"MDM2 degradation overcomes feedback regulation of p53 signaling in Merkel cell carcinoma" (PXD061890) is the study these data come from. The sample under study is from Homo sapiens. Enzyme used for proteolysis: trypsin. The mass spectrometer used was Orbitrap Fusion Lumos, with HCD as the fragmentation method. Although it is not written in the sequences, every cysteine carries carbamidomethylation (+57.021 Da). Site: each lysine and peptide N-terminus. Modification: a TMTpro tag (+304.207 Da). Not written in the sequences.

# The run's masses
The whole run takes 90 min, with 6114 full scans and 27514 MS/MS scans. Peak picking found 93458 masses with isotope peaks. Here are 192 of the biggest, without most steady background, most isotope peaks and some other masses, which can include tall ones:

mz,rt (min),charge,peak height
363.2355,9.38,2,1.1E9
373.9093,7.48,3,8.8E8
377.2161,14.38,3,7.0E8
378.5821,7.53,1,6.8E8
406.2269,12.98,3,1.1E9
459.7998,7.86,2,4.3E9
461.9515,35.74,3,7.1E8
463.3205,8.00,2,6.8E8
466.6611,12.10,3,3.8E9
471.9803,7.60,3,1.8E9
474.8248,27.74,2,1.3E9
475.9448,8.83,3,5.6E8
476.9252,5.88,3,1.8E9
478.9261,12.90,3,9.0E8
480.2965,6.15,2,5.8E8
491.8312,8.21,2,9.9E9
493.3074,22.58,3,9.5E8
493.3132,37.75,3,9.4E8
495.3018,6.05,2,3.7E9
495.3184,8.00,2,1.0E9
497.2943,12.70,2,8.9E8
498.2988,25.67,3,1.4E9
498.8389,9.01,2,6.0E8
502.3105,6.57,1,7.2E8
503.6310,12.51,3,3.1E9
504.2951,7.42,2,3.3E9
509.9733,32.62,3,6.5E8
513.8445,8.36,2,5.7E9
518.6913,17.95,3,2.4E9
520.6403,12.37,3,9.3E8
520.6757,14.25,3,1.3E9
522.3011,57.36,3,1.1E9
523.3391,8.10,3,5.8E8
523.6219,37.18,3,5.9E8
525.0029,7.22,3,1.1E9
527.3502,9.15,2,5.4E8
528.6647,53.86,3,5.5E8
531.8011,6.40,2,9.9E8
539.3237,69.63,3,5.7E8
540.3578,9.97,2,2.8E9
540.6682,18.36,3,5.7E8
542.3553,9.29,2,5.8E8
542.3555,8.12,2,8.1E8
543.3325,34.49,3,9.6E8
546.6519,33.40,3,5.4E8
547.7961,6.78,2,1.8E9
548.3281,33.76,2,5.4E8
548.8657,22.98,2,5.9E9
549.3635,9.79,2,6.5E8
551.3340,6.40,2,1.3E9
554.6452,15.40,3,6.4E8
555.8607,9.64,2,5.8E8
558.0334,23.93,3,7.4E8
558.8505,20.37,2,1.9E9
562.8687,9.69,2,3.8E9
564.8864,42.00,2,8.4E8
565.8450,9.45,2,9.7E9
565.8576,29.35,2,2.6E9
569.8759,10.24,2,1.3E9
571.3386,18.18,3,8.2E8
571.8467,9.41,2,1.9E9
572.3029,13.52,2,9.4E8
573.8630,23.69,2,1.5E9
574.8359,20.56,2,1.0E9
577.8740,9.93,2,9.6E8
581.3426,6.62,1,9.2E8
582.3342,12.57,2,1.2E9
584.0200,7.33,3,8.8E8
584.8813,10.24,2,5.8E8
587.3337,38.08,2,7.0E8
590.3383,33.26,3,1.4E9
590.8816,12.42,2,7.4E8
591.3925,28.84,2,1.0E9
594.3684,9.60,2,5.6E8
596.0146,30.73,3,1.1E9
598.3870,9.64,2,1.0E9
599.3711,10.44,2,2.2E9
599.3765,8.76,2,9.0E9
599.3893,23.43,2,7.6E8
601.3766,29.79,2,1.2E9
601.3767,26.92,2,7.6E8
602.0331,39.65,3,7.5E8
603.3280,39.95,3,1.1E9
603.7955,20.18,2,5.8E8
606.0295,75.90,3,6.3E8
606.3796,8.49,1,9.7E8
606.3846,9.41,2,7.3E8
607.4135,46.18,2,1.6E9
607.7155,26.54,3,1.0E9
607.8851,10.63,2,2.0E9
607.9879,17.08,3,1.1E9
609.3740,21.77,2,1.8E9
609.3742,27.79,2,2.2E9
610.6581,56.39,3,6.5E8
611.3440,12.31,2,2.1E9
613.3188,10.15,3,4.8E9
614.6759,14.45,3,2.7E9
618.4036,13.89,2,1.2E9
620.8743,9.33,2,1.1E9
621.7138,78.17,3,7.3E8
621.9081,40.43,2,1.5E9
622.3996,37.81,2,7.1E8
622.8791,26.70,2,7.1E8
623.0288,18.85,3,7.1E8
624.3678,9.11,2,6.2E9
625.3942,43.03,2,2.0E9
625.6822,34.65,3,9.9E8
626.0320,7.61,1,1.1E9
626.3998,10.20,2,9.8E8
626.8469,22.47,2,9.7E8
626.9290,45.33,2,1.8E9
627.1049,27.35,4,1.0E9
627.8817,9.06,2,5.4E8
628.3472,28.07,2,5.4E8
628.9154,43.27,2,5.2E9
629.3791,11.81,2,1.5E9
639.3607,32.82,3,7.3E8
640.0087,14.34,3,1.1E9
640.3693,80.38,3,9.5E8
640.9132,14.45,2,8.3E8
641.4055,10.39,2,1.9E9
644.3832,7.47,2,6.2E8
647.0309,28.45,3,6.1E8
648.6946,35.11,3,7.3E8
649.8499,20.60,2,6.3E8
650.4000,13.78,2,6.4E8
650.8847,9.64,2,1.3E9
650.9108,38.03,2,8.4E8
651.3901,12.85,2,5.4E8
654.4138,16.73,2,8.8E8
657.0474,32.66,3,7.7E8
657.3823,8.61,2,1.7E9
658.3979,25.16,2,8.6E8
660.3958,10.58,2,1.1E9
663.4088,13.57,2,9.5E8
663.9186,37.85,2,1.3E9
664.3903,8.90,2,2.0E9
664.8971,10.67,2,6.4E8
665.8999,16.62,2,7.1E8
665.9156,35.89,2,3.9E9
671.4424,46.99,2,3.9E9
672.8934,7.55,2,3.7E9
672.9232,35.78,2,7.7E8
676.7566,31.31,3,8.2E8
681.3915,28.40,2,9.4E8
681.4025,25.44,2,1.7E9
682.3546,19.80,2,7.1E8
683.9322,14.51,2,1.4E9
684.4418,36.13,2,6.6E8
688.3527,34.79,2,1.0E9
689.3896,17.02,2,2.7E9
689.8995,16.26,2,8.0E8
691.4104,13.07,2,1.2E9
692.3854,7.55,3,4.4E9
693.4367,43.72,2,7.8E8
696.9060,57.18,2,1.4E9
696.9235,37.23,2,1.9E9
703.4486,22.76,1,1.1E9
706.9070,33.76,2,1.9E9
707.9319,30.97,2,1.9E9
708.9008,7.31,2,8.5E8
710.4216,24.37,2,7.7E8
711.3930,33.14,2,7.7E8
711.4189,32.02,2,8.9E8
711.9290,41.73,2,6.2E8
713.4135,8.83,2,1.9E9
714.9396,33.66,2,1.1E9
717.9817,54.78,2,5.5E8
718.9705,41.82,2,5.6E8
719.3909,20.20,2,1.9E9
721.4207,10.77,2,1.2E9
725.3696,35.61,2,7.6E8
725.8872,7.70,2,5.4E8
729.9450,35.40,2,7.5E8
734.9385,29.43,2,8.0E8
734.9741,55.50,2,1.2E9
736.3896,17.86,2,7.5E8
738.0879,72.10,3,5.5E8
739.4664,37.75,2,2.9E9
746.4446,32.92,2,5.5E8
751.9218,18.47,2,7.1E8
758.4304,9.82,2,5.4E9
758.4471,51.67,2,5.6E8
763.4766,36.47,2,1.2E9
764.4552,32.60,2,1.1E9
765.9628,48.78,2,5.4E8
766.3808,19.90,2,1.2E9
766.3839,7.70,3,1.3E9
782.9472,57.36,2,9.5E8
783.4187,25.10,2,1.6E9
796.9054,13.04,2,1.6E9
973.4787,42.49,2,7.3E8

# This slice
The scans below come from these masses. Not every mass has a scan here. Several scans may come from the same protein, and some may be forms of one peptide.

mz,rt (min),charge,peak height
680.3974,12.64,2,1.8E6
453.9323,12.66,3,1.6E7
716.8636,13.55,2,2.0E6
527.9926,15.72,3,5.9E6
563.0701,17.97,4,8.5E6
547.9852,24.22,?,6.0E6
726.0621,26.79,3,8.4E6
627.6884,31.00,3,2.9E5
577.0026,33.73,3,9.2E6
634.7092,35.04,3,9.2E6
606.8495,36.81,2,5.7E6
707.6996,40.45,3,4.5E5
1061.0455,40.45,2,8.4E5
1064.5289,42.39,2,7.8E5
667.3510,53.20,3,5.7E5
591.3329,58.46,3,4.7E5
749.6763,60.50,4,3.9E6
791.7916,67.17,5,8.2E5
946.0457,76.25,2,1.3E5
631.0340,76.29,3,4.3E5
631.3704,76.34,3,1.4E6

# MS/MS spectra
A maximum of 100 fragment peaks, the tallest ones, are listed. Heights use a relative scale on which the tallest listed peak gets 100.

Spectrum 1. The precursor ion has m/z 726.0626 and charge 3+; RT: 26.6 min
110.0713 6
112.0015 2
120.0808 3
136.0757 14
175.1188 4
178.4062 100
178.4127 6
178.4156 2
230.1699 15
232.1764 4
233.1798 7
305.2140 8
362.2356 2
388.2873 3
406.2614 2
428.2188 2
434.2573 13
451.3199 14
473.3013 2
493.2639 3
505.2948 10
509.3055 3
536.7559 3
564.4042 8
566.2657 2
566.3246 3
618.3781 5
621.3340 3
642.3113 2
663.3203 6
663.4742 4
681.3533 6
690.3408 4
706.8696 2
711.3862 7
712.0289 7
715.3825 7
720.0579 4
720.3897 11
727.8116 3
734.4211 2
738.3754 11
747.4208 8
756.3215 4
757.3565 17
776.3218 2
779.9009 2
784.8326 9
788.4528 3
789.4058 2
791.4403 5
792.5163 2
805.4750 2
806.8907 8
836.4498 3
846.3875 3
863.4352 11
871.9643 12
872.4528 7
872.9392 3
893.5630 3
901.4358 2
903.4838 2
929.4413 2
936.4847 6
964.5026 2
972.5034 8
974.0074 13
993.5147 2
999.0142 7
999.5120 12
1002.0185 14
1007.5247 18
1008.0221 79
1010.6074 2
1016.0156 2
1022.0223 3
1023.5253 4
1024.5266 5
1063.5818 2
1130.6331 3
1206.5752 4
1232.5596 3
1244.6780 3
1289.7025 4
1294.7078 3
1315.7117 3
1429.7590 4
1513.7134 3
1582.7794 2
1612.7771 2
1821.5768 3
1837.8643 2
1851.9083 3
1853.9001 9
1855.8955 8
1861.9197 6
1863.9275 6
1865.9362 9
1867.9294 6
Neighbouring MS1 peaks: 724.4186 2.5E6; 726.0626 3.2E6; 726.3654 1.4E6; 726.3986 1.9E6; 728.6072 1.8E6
Plausible peptides: no reliable match

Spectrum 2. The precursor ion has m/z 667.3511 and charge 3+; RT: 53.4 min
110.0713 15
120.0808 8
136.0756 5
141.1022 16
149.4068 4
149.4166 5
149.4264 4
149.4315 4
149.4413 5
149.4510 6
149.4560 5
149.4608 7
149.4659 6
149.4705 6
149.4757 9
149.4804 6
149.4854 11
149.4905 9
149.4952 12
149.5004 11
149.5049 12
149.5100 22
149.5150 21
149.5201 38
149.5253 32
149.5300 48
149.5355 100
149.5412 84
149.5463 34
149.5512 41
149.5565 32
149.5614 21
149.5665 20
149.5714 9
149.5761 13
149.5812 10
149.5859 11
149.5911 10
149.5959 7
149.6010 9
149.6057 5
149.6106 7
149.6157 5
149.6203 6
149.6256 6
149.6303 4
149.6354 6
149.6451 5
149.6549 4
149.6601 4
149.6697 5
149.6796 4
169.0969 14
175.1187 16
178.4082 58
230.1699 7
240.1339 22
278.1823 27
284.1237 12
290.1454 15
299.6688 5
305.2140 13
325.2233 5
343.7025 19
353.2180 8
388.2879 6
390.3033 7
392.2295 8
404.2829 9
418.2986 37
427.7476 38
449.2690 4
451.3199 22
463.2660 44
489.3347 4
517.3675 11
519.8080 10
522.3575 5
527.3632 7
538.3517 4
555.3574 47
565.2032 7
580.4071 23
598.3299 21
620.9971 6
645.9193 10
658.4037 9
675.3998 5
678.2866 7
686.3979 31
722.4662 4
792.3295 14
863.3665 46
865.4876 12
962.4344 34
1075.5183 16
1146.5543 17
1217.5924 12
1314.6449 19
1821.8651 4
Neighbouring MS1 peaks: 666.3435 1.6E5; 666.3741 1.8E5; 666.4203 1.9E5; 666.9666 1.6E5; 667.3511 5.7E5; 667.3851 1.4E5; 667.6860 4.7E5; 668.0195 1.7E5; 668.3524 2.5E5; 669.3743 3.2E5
Plausible peptides:
- IHMPAALVANLCDDR (confidence 99%)
Annotation:
- imm(H), 110.0713
- y1, 175.1187
- internal-PAA, 240.1339
- b2^2, 278.1823
- y2, 290.1454
- cleaved tag, 305.2140
- b3^2, 343.7025
- internal-PAAL, 353.2180
- a1, 390.3033
- b4^2, 392.2295
- b1, 418.2986
- b5^2, 427.7476
- b6^2, 463.2660
- b7^2, 519.8080
- a2, 527.3632
- b2, 555.3574
- y4, 565.2032
- a3, 658.4037
- y5, 678.2866
- b3, 686.3979
- y6, 792.3295
- y7, 863.3665
- y8, 962.4344
- y9, 1075.5183
- y10, 1146.5543
- y11, 1217.5924
- y12, 1314.6449

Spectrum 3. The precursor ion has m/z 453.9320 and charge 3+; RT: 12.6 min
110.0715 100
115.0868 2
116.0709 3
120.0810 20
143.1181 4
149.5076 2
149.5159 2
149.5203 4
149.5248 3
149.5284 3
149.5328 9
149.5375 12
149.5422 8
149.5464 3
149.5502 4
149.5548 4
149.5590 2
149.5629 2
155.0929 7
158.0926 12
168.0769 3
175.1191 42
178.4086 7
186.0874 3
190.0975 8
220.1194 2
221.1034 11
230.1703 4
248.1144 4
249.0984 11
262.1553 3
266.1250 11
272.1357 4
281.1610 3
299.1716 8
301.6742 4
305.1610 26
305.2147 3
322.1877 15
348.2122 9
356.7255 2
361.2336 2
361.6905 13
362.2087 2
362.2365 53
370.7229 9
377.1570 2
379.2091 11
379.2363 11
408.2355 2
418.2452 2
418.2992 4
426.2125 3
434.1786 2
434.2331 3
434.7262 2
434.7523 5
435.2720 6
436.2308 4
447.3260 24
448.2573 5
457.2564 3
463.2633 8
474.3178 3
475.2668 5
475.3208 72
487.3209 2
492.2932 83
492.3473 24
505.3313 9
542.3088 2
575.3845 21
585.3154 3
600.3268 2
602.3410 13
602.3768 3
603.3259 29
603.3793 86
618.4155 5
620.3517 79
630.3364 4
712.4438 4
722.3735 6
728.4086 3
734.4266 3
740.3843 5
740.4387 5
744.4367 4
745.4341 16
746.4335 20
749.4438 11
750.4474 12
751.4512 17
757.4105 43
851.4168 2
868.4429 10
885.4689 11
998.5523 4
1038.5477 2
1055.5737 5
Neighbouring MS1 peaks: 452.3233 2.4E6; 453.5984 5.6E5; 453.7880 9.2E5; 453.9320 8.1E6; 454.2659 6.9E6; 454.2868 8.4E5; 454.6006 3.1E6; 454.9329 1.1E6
Plausible peptides:
- GLQHQGIFR (confidence 99%)
Annotation:
- imm(H), 110.0715
- imm(F), 120.0810
- y1-17, 158.0926
- y1, 175.1191
- internal-QG, 186.0874
- internal-QH, 266.1250
- internal-QGI, 299.1716
- y2-17, 305.1610
- cleaved tag, 305.2147
- y2, 322.1877
- b4-17^2, 362.2087
- b1, 362.2365
- b4^2, 370.7229
- y6^2, 379.2091
- y3-17, 418.2452
- y7-17^2, 434.7262
- b5^2, 434.7523
- y3, 435.2720
- internal-HQGI, 436.2308
- a2, 447.3260
- precursor-17^3, 448.2573
- b6^2, 463.2633
- y4-17, 475.2668
- b2, 475.3208
- y4, 492.2932
- a3, 575.3845
- y5-17, 603.3259
- b3, 603.3793
- y5, 620.3517
- a4, 712.4438
- y6-17, 740.3843
- b4, 740.4387
- y6, 757.4105
- y7-17, 868.4429
- y7, 885.4689
- y8, 998.5523

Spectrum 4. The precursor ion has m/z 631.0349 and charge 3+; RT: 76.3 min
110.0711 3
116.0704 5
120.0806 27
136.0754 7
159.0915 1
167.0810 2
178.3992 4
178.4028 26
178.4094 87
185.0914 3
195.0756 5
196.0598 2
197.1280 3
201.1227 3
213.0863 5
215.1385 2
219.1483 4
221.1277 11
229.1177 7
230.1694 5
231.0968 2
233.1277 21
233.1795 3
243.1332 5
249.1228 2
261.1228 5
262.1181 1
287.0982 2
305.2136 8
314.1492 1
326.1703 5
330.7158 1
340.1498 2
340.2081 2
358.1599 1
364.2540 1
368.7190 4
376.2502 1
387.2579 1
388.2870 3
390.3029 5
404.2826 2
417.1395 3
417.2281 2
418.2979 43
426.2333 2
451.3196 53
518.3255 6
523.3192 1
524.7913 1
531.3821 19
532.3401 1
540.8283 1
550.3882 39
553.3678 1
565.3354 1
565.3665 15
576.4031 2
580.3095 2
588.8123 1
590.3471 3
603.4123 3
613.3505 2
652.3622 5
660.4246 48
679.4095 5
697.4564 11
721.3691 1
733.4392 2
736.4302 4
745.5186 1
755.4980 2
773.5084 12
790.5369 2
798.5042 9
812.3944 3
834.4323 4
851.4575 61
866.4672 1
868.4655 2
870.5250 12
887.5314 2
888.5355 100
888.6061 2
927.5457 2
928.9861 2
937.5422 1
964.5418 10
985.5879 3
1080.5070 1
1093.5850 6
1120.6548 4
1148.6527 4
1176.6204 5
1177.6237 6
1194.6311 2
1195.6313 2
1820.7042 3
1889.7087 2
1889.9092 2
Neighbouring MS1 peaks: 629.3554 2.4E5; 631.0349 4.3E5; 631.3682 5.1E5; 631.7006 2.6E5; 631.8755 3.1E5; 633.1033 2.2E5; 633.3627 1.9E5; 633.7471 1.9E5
Plausible peptides:
- LFNGDLETFVK (confidence 99%)
Annotation:
- imm(F), 120.0806
- internal-NGD, 287.0982
- cleaved tag, 305.2136
- internal-DLE-18, 340.1498
- internal-DLE, 358.1599
- a1, 390.3029
- b1, 418.2979
- y1, 451.3196
- y2, 550.3882
- b2, 565.3665
- b3, 679.4095
- y3, 697.4564
- b4, 736.4302
- y4, 798.5042
- b5-17, 834.4323
- b5, 851.4575
- y5, 927.5457
- b6, 964.5418
- b7, 1093.5850
- b8-18, 1176.6204
- b8-18 M+1, 1177.6237
- b8, 1194.6311
- b8 M+1, 1195.6313

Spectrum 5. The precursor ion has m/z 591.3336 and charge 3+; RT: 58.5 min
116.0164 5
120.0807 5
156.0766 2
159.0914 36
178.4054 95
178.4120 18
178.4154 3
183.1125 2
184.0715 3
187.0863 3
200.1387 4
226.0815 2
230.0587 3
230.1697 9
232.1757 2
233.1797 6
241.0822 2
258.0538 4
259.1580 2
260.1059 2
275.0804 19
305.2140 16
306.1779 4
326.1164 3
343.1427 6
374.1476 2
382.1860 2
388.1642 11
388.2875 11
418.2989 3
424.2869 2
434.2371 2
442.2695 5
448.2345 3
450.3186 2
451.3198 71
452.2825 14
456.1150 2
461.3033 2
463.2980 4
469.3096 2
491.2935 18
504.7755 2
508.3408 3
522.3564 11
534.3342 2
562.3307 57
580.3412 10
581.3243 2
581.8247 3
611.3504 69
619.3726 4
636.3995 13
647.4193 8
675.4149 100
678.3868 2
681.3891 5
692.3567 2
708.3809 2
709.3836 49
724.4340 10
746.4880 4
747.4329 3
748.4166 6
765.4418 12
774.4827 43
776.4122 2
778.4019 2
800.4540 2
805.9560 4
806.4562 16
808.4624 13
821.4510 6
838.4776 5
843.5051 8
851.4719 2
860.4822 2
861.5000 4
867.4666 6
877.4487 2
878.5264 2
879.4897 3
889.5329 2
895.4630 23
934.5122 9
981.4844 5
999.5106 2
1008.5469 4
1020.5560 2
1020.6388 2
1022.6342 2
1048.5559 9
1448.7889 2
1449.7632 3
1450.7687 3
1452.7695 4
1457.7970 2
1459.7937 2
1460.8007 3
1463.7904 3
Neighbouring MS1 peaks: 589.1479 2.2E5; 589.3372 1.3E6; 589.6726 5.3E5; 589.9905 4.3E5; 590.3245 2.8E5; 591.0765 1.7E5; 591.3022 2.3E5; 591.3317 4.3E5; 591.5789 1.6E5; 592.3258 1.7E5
Plausible peptides:
- WALVCNLCK (confidence 99%)
Annotation:
- imm(W), 159.0914
- internal-VC, 260.1059
- internal-CN, 275.0804
- cleaved tag, 305.2140
- y2^2, 306.1779
- internal-VCN, 374.1476
- internal-CNL, 388.1642
- y1, 451.3198
- a1, 463.2980
- b1, 491.2935
- a2, 534.3342
- b2, 562.3307
- y2, 611.3504
- a3, 647.4193
- b3, 675.4149
- y3, 724.4340
- a4, 746.4880
- b4, 774.4827
- y4-17, 821.4510
- y4, 838.4776
- b5, 934.5122
- y5-17, 981.4844
- a6, 1020.5560
- b6, 1048.5559

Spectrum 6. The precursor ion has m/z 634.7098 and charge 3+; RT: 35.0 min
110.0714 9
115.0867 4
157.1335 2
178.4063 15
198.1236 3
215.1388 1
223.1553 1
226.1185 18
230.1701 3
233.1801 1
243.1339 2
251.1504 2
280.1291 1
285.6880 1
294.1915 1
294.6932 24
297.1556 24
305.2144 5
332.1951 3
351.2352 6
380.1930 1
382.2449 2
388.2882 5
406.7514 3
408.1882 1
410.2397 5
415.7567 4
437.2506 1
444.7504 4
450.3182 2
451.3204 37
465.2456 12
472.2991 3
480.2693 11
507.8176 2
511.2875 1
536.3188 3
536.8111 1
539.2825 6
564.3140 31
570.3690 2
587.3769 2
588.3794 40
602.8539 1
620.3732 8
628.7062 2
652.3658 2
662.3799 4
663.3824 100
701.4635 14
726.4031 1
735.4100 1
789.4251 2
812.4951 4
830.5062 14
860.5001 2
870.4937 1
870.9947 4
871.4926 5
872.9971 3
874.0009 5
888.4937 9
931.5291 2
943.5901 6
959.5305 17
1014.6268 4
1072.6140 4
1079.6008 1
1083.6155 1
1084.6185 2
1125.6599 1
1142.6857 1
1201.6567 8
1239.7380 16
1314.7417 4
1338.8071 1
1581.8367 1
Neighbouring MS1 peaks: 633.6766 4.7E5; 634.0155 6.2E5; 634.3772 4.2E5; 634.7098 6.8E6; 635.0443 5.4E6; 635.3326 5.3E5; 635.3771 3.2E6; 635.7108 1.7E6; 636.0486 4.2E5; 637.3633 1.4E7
Plausible peptides:
- CVVPQAIELHK (confidence 99%)
Annotation:
- imm(H), 110.0714
- internal-PQ-28, 198.1236
- internal-IE-28, 215.1388
- internal-LH-28, 223.1553
- internal-PQ, 226.1185
- internal-IE, 243.1339
- internal-LH, 251.1504
- y2^2, 294.6932
- internal-PQA, 297.1556
- cleaved tag, 305.2144
- y3^2, 351.2352
- internal-ELH, 380.1930
- y4-18^2, 406.7514
- internal-PQAI, 410.2397
- y4^2, 415.7567
- a1, 437.2506
- y1, 451.3204
- b1, 465.2456
- y5^2, 472.2991
- y6^2, 507.8176
- a2, 536.3188
- internal-PQAIE, 539.2825
- b2, 564.3140
- y2-18, 570.3690
- y2, 588.3794
- y8^2, 620.3732
- precursor-18^3, 628.7062
- internal-PQAIEL, 652.3658
- b3, 663.3824
- y3, 701.4635
- b10^2, 726.4031
- y4-18, 812.4951
- y4, 830.5062
- a5, 860.5001
- b5, 888.4937
- y5, 943.5901
- b6, 959.5305
- y6, 1014.6268
- b7, 1072.6140
- y7-17, 1125.6599
- y7, 1142.6857
- b8, 1201.6567
- y8, 1239.7380
- b9, 1314.7417
- y9, 1338.8071

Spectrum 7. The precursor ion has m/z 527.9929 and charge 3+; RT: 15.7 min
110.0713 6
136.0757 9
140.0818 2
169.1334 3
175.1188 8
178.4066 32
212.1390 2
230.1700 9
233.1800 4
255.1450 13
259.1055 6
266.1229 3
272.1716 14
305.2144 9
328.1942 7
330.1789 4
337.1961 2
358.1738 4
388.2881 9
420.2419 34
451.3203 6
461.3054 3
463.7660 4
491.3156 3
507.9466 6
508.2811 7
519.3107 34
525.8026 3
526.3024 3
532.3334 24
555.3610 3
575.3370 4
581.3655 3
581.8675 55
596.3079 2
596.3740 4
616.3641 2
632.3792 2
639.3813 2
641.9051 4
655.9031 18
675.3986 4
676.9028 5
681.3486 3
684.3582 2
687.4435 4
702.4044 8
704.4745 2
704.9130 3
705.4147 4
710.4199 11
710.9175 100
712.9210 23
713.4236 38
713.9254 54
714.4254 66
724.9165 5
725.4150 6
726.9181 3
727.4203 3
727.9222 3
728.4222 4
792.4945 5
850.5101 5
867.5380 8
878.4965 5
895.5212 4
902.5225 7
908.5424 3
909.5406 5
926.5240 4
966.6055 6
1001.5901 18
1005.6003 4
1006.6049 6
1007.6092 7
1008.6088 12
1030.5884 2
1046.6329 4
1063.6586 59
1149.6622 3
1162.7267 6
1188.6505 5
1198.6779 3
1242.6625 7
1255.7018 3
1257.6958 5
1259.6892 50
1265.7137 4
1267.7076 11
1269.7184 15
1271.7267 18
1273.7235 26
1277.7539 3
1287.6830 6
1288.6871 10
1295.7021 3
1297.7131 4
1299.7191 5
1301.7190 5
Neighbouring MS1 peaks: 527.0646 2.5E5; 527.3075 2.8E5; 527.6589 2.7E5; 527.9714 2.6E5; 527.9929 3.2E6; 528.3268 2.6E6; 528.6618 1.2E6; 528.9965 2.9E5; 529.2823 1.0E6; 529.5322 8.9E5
Plausible peptides:
- DVPVYKPR (confidence 99%)
Annotation:
- imm(Y), 136.0757
- y1, 175.1188
- y2-17, 255.1450
- y2, 272.1716
- cleaved tag, 305.2144
- b1, 420.2419
- a2, 491.3156
- b2, 519.3107
- y6^2, 532.3334
- y7^2, 581.8675
- b3, 616.3641
- b6^2, 655.9031
- y3-17, 687.4435
- y3, 704.4745
- internal-PVYK, 792.4945
- y4-17, 850.5101
- y4, 867.5380
- b5, 878.4965
- y5, 966.6055
- y6-17, 1046.6329
- y6, 1063.6586
- y7, 1162.7267

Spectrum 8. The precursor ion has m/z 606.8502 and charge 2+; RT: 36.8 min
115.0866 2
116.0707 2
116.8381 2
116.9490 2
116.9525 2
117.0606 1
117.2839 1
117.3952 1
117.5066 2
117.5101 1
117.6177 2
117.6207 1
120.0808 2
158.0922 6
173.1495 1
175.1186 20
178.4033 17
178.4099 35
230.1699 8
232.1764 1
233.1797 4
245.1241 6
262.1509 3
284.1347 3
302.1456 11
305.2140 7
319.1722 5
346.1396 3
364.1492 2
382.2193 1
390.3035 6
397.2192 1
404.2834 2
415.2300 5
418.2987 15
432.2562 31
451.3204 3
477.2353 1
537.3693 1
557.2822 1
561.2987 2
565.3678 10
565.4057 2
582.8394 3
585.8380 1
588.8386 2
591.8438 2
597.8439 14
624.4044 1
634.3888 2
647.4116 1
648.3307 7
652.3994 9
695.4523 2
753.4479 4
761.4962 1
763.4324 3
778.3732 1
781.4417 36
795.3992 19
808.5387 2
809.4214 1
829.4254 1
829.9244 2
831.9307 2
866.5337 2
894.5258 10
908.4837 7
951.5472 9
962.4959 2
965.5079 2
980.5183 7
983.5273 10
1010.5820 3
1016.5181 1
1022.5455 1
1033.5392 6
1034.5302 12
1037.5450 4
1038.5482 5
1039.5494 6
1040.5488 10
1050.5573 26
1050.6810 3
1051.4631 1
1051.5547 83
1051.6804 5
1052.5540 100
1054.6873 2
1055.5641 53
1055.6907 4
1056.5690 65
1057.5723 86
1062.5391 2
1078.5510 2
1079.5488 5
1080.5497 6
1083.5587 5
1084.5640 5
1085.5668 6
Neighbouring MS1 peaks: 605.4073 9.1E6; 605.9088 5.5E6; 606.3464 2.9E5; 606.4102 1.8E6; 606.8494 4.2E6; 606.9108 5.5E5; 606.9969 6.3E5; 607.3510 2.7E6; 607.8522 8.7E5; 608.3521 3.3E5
Plausible peptides:
- LFSELGSR (confidence 99%)
Annotation:
- imm(F), 120.0808
- y1-17, 158.0922
- y1, 175.1186
- y2-17, 245.1241
- y2, 262.1509
- y3-17, 302.1456
- cleaved tag, 305.2140
- y3, 319.1722
- internal-FSE-18, 346.1396
- internal-FSE, 364.1492
- a1, 390.3035
- y4-17, 415.2300
- b1, 418.2987
- y4, 432.2562
- internal-FSEL, 477.2353
- a2, 537.3693
- y5, 561.2987
- b2, 565.3678
- precursor-18^2, 597.8439
- a3, 624.4044
- b3-18, 634.3888
- y6, 648.3307
- b3, 652.3994
- a4, 753.4479
- b4-18, 763.4324
- y7-17, 778.3732
- b4, 781.4417
- y7, 795.3992
- a5, 866.5337
- b5, 894.5258
- b6, 951.5472

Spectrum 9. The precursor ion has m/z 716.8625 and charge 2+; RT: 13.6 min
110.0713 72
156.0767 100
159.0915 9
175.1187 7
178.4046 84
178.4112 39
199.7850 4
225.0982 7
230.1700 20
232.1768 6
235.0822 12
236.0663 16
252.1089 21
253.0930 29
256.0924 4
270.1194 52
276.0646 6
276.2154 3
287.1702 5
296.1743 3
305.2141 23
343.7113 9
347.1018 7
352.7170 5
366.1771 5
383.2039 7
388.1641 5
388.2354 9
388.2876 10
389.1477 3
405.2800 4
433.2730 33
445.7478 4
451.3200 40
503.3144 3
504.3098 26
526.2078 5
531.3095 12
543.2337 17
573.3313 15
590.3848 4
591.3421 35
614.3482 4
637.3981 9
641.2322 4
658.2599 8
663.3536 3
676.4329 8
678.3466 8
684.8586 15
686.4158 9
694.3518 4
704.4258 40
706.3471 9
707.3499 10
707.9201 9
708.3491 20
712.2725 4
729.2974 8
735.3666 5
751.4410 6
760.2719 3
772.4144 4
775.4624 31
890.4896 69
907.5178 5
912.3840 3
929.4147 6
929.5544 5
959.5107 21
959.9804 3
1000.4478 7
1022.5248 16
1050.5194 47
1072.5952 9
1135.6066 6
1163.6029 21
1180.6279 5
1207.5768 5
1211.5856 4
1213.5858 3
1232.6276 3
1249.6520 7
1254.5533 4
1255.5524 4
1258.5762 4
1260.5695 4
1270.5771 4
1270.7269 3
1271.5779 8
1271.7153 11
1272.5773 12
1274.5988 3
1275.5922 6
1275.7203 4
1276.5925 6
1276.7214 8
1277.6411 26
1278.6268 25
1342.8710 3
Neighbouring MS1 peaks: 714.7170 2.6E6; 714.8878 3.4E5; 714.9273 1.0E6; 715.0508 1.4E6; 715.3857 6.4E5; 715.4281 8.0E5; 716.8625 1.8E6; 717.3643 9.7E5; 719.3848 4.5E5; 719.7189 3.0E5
Plausible peptides:
- QASLADCLNH (confidence 99%)
Annotation:
- imm(H), 110.0713
- y1, 156.0767
- y2-18, 252.1089
- y2-17, 253.0930
- y2, 270.1194
- internal-DC, 276.0646
- cleaved tag, 305.2141
- internal-ADC, 347.1018
- y3-17, 366.1771
- y3, 383.2039
- internal-CLN, 388.1641
- internal-DCL, 389.1477
- a1, 405.2800
- b1, 433.2730
- b2, 504.3098
- y4-17, 526.2078
- y4, 543.2337
- b3-18, 573.3313
- b3, 591.3421
- y5-17, 641.2322
- y5, 658.2599
- a4, 676.4329
- b4-18, 686.4158
- b4, 704.4258
- precursor-17^2, 708.3491
- y6-17, 712.2725
- y6, 729.2974
- b5, 775.4624
- b6, 890.4896
- y8-17, 912.3840
- y8, 929.4147
- y9, 1000.4478
- a7, 1022.5248
- b7, 1050.5194
- a8, 1135.6066
- b8, 1163.6029
- a9, 1249.6520
- b9, 1277.6411

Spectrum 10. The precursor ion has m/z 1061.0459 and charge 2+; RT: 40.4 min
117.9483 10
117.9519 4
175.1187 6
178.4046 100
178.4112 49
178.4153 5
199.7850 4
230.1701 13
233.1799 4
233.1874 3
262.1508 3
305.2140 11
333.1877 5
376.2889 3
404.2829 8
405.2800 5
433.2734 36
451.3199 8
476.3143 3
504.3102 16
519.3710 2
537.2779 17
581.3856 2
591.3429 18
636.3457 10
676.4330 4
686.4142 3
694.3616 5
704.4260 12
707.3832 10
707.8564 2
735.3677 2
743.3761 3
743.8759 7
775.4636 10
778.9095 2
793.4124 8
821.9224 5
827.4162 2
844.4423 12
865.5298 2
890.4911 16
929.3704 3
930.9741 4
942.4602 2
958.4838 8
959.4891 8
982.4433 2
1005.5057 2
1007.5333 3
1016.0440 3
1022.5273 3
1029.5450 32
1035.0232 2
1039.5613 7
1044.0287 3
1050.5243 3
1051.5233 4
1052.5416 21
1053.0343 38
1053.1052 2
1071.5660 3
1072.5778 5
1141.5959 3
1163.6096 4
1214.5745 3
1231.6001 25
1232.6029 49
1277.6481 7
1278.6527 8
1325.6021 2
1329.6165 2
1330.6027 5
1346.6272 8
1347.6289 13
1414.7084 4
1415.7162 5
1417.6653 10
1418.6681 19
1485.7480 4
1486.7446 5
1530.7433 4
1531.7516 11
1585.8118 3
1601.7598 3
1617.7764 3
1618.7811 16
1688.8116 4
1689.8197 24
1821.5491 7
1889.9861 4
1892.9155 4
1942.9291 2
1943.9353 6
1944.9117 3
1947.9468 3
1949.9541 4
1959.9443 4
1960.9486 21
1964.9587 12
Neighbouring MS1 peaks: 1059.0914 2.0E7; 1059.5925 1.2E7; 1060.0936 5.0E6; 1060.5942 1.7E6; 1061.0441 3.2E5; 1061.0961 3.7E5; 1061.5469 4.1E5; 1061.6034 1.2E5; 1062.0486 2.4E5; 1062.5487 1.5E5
Relative to scan 9, this peptide measures about 688.37 Da heavier. Shared peaks include scan 9's b2, b3, b4, b5, b6, b7, b8 and b9. Moved by the same mass: scan 9's y1 to 844.4423 (y8 here), y2 to 958.4838 (y9 here), y3 to 1071.5660 (y10 here), y4 to 1231.6001 (y11 here), y5 to 1346.6272 (y12 here).
Plausible peptides:
- QASLADCLNHAVGFASR (confidence 99%)
Annotation:
- y1, 175.1187
- y2, 262.1508
- cleaved tag, 305.2140
- y3, 333.1877
- a1, 405.2800
- b1, 433.2734
- a2, 476.3143
- b2, 504.3102
- y5, 537.2779
- b3, 591.3429
- y6, 636.3457
- a4, 676.4330
- b4-18, 686.4142
- b4, 704.4260
- y7, 707.3832
- b10^2, 707.8564
- b11^2, 743.3761
- b5, 775.4636
- y8-17, 827.4162
- y8, 844.4423
- b6, 890.4911
- y9, 958.4838
- y9 M+1, 959.4891
- a7, 1022.5273
- b7, 1050.5243
- precursor-17^2, 1052.5416
- precursor-17^2 M+1, 1053.0343
- y10, 1071.5660
- b8, 1163.6096
- y11-17, 1214.5745
- y11, 1231.6001
- b9, 1277.6481
- b9 M+1, 1278.6527
- y12, 1346.6272
- y12 M+1, 1347.6289
- b10, 1414.7084
- b10 M+1, 1415.7162
- y13, 1417.6653
- b11, 1485.7480
- b11 M+1, 1486.7446
- y14, 1530.7433
- y15, 1617.7764
- y16, 1688.8116

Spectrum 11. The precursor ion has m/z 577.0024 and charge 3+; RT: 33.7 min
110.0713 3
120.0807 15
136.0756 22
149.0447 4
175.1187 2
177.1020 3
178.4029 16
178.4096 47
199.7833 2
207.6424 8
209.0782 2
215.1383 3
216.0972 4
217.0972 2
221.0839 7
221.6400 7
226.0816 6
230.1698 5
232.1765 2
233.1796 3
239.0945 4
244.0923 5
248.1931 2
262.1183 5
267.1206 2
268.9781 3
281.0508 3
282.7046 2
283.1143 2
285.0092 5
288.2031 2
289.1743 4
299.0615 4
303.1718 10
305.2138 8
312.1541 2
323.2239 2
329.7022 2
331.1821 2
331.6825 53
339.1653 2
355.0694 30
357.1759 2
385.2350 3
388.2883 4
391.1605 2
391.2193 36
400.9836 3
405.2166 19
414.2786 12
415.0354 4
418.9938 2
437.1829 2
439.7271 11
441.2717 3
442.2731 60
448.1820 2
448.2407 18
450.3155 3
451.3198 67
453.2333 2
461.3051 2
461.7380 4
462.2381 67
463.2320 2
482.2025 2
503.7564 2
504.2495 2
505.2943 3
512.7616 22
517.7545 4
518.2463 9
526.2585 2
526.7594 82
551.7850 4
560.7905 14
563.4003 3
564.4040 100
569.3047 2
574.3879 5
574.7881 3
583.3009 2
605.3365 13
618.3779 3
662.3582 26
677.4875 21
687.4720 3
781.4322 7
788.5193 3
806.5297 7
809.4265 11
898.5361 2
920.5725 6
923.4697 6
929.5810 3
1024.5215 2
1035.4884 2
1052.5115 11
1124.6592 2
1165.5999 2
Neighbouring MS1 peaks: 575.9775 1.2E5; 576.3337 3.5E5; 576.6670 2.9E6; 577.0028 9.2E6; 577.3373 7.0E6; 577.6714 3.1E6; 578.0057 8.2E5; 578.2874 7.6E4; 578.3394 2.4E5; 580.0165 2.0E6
Plausible peptides:
- HYGFNEILK (confidence 99%)
Annotation:
- imm(H), 110.0713
- imm(F), 120.0807
- imm(Y), 136.0756
- internal-NE-28, 216.0972
- b1^2, 221.6400
- internal-NE-18, 226.0816
- internal-NE, 244.0923
- internal-FN, 262.1183
- y2^2, 282.7046
- b2^2, 303.1718
- cleaved tag, 305.2138
- b3^2, 331.6825
- internal-NEI-18, 339.1653
- internal-NEI, 357.1759
- internal-FNE, 391.1605
- b4^2, 405.2166
- a1, 414.2786
- b1, 442.2731
- internal-GFNE, 448.1820
- y1, 451.3198
- b5-18^2, 453.2333
- b5^2, 462.2381
- internal-YGFN, 482.2025
- b6-18^2, 517.7545
- b6-17^2, 518.2463
- b6^2, 526.7594
- y2, 564.4040
- b7-17^2, 574.7881
- b7^2, 583.3009
- b2, 605.3365
- b3, 662.3582
- y3, 677.4875
- a4, 781.4322
- y4-18, 788.5193
- y4, 806.5297
- b4, 809.4265
- y5, 920.5725
- b5, 923.4697
- a6, 1024.5215
- b6-17, 1035.4884
- b6, 1052.5115
- y7, 1124.6592
- b7, 1165.5999

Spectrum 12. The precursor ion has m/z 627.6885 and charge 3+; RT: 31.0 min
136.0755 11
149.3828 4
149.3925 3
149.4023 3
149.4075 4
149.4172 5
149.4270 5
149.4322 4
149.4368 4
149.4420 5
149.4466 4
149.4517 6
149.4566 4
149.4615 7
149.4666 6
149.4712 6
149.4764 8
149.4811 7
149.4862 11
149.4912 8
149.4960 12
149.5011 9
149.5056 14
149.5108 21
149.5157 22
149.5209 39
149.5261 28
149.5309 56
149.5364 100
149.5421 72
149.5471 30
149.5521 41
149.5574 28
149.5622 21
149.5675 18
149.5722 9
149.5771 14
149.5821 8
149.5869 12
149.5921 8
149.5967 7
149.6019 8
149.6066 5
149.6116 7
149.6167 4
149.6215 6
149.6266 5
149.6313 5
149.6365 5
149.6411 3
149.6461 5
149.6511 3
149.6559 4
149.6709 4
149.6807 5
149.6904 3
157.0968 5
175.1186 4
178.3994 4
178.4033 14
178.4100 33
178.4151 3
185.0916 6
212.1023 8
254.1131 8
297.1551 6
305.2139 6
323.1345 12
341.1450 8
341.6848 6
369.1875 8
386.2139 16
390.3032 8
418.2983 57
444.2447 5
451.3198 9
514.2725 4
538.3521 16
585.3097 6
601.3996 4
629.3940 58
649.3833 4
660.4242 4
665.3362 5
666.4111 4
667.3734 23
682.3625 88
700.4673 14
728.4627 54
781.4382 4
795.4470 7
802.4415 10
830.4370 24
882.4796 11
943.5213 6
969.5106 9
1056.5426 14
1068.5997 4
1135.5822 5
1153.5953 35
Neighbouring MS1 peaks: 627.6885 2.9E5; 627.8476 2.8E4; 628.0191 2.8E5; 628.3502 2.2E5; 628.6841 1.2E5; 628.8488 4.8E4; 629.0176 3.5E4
Plausible peptides:
- LPNVPSSSLPAQPNR (confidence 99%)
Annotation:
- y1, 175.1186
- internal-PAQ, 297.1551
- cleaved tag, 305.2139
- y6^2, 341.6848
- y3-17, 369.1875
- y3, 386.2139
- a1, 390.3032
- b1, 418.2983
- y4, 514.2725
- y5, 585.3097
- a3, 601.3996
- b3, 629.3940
- y6-17, 665.3362
- y6, 682.3625
- a4, 700.4673
- b4, 728.4627
- y7, 795.4470
- y8, 882.4796
- y9, 969.5106
- y10, 1056.5426
- b8-18, 1068.5997
- y11-18, 1135.5822
- y11, 1153.5953

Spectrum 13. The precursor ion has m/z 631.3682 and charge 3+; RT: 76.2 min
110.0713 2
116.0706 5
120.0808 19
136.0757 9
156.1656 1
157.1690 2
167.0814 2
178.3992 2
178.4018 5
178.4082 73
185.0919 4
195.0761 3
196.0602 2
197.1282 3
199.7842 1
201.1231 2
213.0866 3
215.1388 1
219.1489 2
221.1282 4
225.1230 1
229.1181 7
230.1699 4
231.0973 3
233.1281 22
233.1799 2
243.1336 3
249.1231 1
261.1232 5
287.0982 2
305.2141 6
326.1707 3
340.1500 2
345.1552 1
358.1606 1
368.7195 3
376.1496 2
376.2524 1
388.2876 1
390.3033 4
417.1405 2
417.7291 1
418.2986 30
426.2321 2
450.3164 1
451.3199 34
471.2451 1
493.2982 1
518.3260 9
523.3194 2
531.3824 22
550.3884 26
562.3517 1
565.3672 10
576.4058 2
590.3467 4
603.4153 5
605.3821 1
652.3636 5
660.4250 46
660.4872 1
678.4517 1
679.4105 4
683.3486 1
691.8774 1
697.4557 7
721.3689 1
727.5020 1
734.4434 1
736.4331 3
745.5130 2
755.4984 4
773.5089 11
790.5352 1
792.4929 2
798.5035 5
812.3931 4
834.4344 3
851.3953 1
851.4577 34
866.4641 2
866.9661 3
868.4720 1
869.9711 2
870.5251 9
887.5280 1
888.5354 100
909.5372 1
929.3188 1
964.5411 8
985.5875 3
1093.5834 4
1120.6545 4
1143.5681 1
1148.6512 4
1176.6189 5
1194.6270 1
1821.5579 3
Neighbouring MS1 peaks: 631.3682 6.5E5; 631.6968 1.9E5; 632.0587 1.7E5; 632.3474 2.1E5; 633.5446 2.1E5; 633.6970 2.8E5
Plausible peptides:
- LFNGDLETFVK picked at isotope +1 (confidence 99%)
Annotation:
- imm(F), 120.0808
- internal-NGD, 287.0982
- cleaved tag, 305.2141
- internal-DLE-18, 340.1500
- internal-DLE, 358.1606
- a1, 390.3033
- b1, 418.2986
- y1, 451.3199
- y2, 550.3884
- b2, 565.3672
- b3, 679.4105
- y3, 697.4557
- b4, 736.4331
- y4, 798.5035
- b5-17, 834.4344
- b5, 851.4577
- y5-18, 909.5372
- b6, 964.5411
- b7, 1093.5834
- b8-18, 1176.6189
- b8, 1194.6270

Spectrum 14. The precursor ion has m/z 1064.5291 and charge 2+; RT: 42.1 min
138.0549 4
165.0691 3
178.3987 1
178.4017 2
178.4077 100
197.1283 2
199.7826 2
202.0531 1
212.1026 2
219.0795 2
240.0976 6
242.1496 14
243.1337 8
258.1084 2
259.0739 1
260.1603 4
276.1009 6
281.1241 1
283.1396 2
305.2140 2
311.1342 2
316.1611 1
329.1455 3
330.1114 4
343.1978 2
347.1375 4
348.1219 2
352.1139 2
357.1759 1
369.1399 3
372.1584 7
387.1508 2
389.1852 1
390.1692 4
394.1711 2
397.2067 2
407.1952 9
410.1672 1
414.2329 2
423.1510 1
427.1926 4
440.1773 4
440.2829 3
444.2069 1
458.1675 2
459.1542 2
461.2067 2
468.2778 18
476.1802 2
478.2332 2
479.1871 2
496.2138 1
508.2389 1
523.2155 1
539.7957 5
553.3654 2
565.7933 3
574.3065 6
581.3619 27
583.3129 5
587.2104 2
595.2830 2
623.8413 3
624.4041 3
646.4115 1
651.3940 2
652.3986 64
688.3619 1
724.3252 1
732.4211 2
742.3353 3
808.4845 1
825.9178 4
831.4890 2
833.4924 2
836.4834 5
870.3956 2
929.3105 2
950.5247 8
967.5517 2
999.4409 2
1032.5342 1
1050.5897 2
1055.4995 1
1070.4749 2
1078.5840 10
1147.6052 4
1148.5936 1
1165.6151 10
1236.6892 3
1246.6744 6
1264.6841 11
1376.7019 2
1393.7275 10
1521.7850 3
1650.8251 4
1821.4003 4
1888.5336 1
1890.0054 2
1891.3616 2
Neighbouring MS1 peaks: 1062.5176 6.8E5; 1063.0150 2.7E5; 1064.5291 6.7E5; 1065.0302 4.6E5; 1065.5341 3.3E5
Plausible peptides:
- YLAPSNQSVEQEAM[Oxidation]QL (confidence 99%)
Annotation:
- internal-AM[Oxidation], 219.0795
- internal-EQ-18, 240.0976
- y2-18, 242.1496
- y2-17, 243.1337
- internal-EQ, 258.1084
- y2, 260.1603
- internal-M[Oxidation]Q, 276.1009
- cleaved tag, 305.2140
- internal-QEA-18, 311.1342
- internal-QEA, 329.1455
- internal-EAM[Oxidation]-18, 330.1114
- y3-64, 343.1978
- internal-AM[Oxidation]Q, 347.1375
- internal-EAM[Oxidation], 348.1219
- internal-VEQ, 357.1759
- internal-EQE-18, 369.1399
- internal-EQE, 387.1508
- y3-18, 389.1852
- y3-17, 390.1692
- y3, 407.1952
- y4-64, 414.2329
- internal-PSNQ, 427.1926
- a1, 440.2829
- internal-QSVE, 444.2069
- y4-17, 461.2067
- b1, 468.2778
- internal-QEAM[Oxidation], 476.1802
- y4, 478.2332
- a2, 553.3654
- b2, 581.3619
- a3, 624.4041
- b3, 652.3986
- a5, 808.4845
- b5, 836.4834
- b6, 950.5247
- precursor-64^2, 1032.5342
- a7, 1050.5897
- b7, 1078.5840
- b8-18, 1147.6052
- b8-17, 1148.5936
- b8, 1165.6151
- a9, 1236.6892
- b9-18, 1246.6744
- b9, 1264.6841
- b10-17, 1376.7019
- b10, 1393.7275
- b11, 1521.7850
- b12, 1650.8251

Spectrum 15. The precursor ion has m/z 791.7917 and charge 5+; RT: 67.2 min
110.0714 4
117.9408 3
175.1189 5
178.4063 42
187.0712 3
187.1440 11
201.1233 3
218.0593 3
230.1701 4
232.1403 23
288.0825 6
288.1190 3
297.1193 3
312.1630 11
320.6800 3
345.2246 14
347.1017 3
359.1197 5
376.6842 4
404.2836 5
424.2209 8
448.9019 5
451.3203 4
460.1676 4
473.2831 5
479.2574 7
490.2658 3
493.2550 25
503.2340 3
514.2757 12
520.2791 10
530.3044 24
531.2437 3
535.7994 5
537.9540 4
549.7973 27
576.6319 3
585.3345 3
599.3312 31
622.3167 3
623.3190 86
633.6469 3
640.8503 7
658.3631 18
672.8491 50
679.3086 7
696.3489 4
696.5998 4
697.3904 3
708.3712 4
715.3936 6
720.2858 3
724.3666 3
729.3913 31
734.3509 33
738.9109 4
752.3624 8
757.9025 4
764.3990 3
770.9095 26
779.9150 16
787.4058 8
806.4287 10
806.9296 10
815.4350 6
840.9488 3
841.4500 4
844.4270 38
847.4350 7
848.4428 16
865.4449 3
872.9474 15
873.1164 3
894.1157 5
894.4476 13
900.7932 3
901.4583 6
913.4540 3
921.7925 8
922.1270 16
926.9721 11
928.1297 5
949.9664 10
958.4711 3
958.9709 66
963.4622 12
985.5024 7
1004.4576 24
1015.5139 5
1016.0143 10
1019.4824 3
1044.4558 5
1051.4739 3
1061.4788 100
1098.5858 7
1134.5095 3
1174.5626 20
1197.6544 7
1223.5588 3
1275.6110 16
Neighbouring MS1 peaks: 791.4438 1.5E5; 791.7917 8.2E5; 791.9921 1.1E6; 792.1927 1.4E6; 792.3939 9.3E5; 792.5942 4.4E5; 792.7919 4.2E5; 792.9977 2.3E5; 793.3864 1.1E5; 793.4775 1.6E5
Plausible peptides: no confident match

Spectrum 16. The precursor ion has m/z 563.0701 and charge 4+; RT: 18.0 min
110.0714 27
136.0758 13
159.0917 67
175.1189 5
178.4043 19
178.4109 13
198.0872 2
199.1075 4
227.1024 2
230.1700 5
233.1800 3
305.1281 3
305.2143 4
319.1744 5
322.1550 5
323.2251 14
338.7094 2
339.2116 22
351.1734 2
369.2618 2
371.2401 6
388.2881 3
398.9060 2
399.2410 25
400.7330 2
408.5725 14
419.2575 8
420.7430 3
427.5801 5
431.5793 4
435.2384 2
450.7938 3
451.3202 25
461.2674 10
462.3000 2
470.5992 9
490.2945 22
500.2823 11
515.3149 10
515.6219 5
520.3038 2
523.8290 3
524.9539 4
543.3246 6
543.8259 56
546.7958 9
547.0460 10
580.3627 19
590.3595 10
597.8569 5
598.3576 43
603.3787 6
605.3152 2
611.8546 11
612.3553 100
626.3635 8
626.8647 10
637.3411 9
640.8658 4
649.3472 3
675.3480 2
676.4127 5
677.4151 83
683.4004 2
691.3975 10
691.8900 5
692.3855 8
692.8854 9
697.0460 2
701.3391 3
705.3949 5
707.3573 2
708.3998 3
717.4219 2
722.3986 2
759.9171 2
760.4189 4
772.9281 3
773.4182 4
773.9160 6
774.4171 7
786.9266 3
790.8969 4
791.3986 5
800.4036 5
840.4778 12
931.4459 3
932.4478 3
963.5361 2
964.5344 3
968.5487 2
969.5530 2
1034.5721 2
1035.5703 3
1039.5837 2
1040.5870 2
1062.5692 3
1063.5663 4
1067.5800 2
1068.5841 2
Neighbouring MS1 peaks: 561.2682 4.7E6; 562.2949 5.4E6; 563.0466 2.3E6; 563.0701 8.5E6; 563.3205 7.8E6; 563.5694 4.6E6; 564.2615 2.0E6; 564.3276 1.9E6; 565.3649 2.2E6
Plausible peptides:
- KYEGHWYPEK (confidence 99%)
Annotation:
- imm(H), 110.0714
- imm(Y), 136.0758
- imm(W), 159.0917
- internal-PE-28, 199.1075
- internal-PE, 227.1024
- cleaved tag, 305.2143
- y3^2, 339.2116
- b1^2, 369.2618
- b5^3, 408.5725
- y4^2, 420.7430
- b2^2, 450.7938
- y1, 451.3202
- b6^3, 470.5992
- b3^2, 515.3149
- b7^3, 524.9539
- b4^2, 543.8259
- y2, 580.3627
- b5^2, 612.3553
- y8^2, 675.3480
- y3, 677.4151
- b6^2, 705.3949
- b7^2, 786.9266
- y4, 840.4778

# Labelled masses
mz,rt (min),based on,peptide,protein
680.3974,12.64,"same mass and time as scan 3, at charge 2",GLQHQGIFR,SRGAP1
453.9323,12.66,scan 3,GLQHQGIFR,SRGAP1
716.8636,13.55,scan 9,QASLADCLNH,XPOT
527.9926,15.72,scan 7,DVPVYKPR,CHDH
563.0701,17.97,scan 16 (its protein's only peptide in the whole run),KYEGHWYPEK,TOB1 (or a close relative) (rests on one peptide)
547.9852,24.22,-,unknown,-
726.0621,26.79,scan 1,unknown,-
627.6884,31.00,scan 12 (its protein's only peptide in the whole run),LPNVPSSSLPAQPNR,CHMP4C (rests on one peptide)
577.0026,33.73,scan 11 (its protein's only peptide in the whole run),HYGFNEILK,TBC1D15 (rests on one peptide)
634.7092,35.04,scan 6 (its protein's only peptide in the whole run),CVVPQAIELHK,SERGEF (rests on one peptide)
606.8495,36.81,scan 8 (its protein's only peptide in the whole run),LFSELGSR,FAM3A (rests on one peptide)
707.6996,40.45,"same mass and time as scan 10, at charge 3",QASLADCLNHAVGFASR,XPOT
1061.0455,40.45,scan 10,QASLADCLNHAVGFASR,XPOT
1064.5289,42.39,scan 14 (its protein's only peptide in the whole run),YLAPSNQSVEQEAM[Oxidation]QL,GPN2 (rests on one peptide)
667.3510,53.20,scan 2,IHMPAALVANLCDDR,CHDH
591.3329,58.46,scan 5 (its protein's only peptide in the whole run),WALVCNLCK,JADE3 (rests on one peptide)
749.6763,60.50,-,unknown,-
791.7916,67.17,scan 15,unknown,-
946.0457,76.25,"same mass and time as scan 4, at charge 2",LFNGDLETFVK,SRGAP1
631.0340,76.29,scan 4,LFNGDLETFVK,SRGAP1
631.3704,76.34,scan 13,LFNGDLETFVK picked at isotope +1,SRGAP1

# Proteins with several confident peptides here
- Scans 2 and 7: 2 peptides of Choline dehydrogenase, mitochondrial (CHDH, Q8NE62). These scans cover residues 88-102 and 581-588 of its 594 residues.
- Scans 3, 4 and 13: 2 peptides of SLIT-ROBO Rho GTPase-activating protein 1 (SRGAP1, Q7Z6B7). These scans cover residues 503-513 and 534-542 of its 1085 residues.
- Scans 9 and 10: 2 peptides of Exportin-T (XPOT, O43592). These scans cover residues 644-660 of its 962 residues.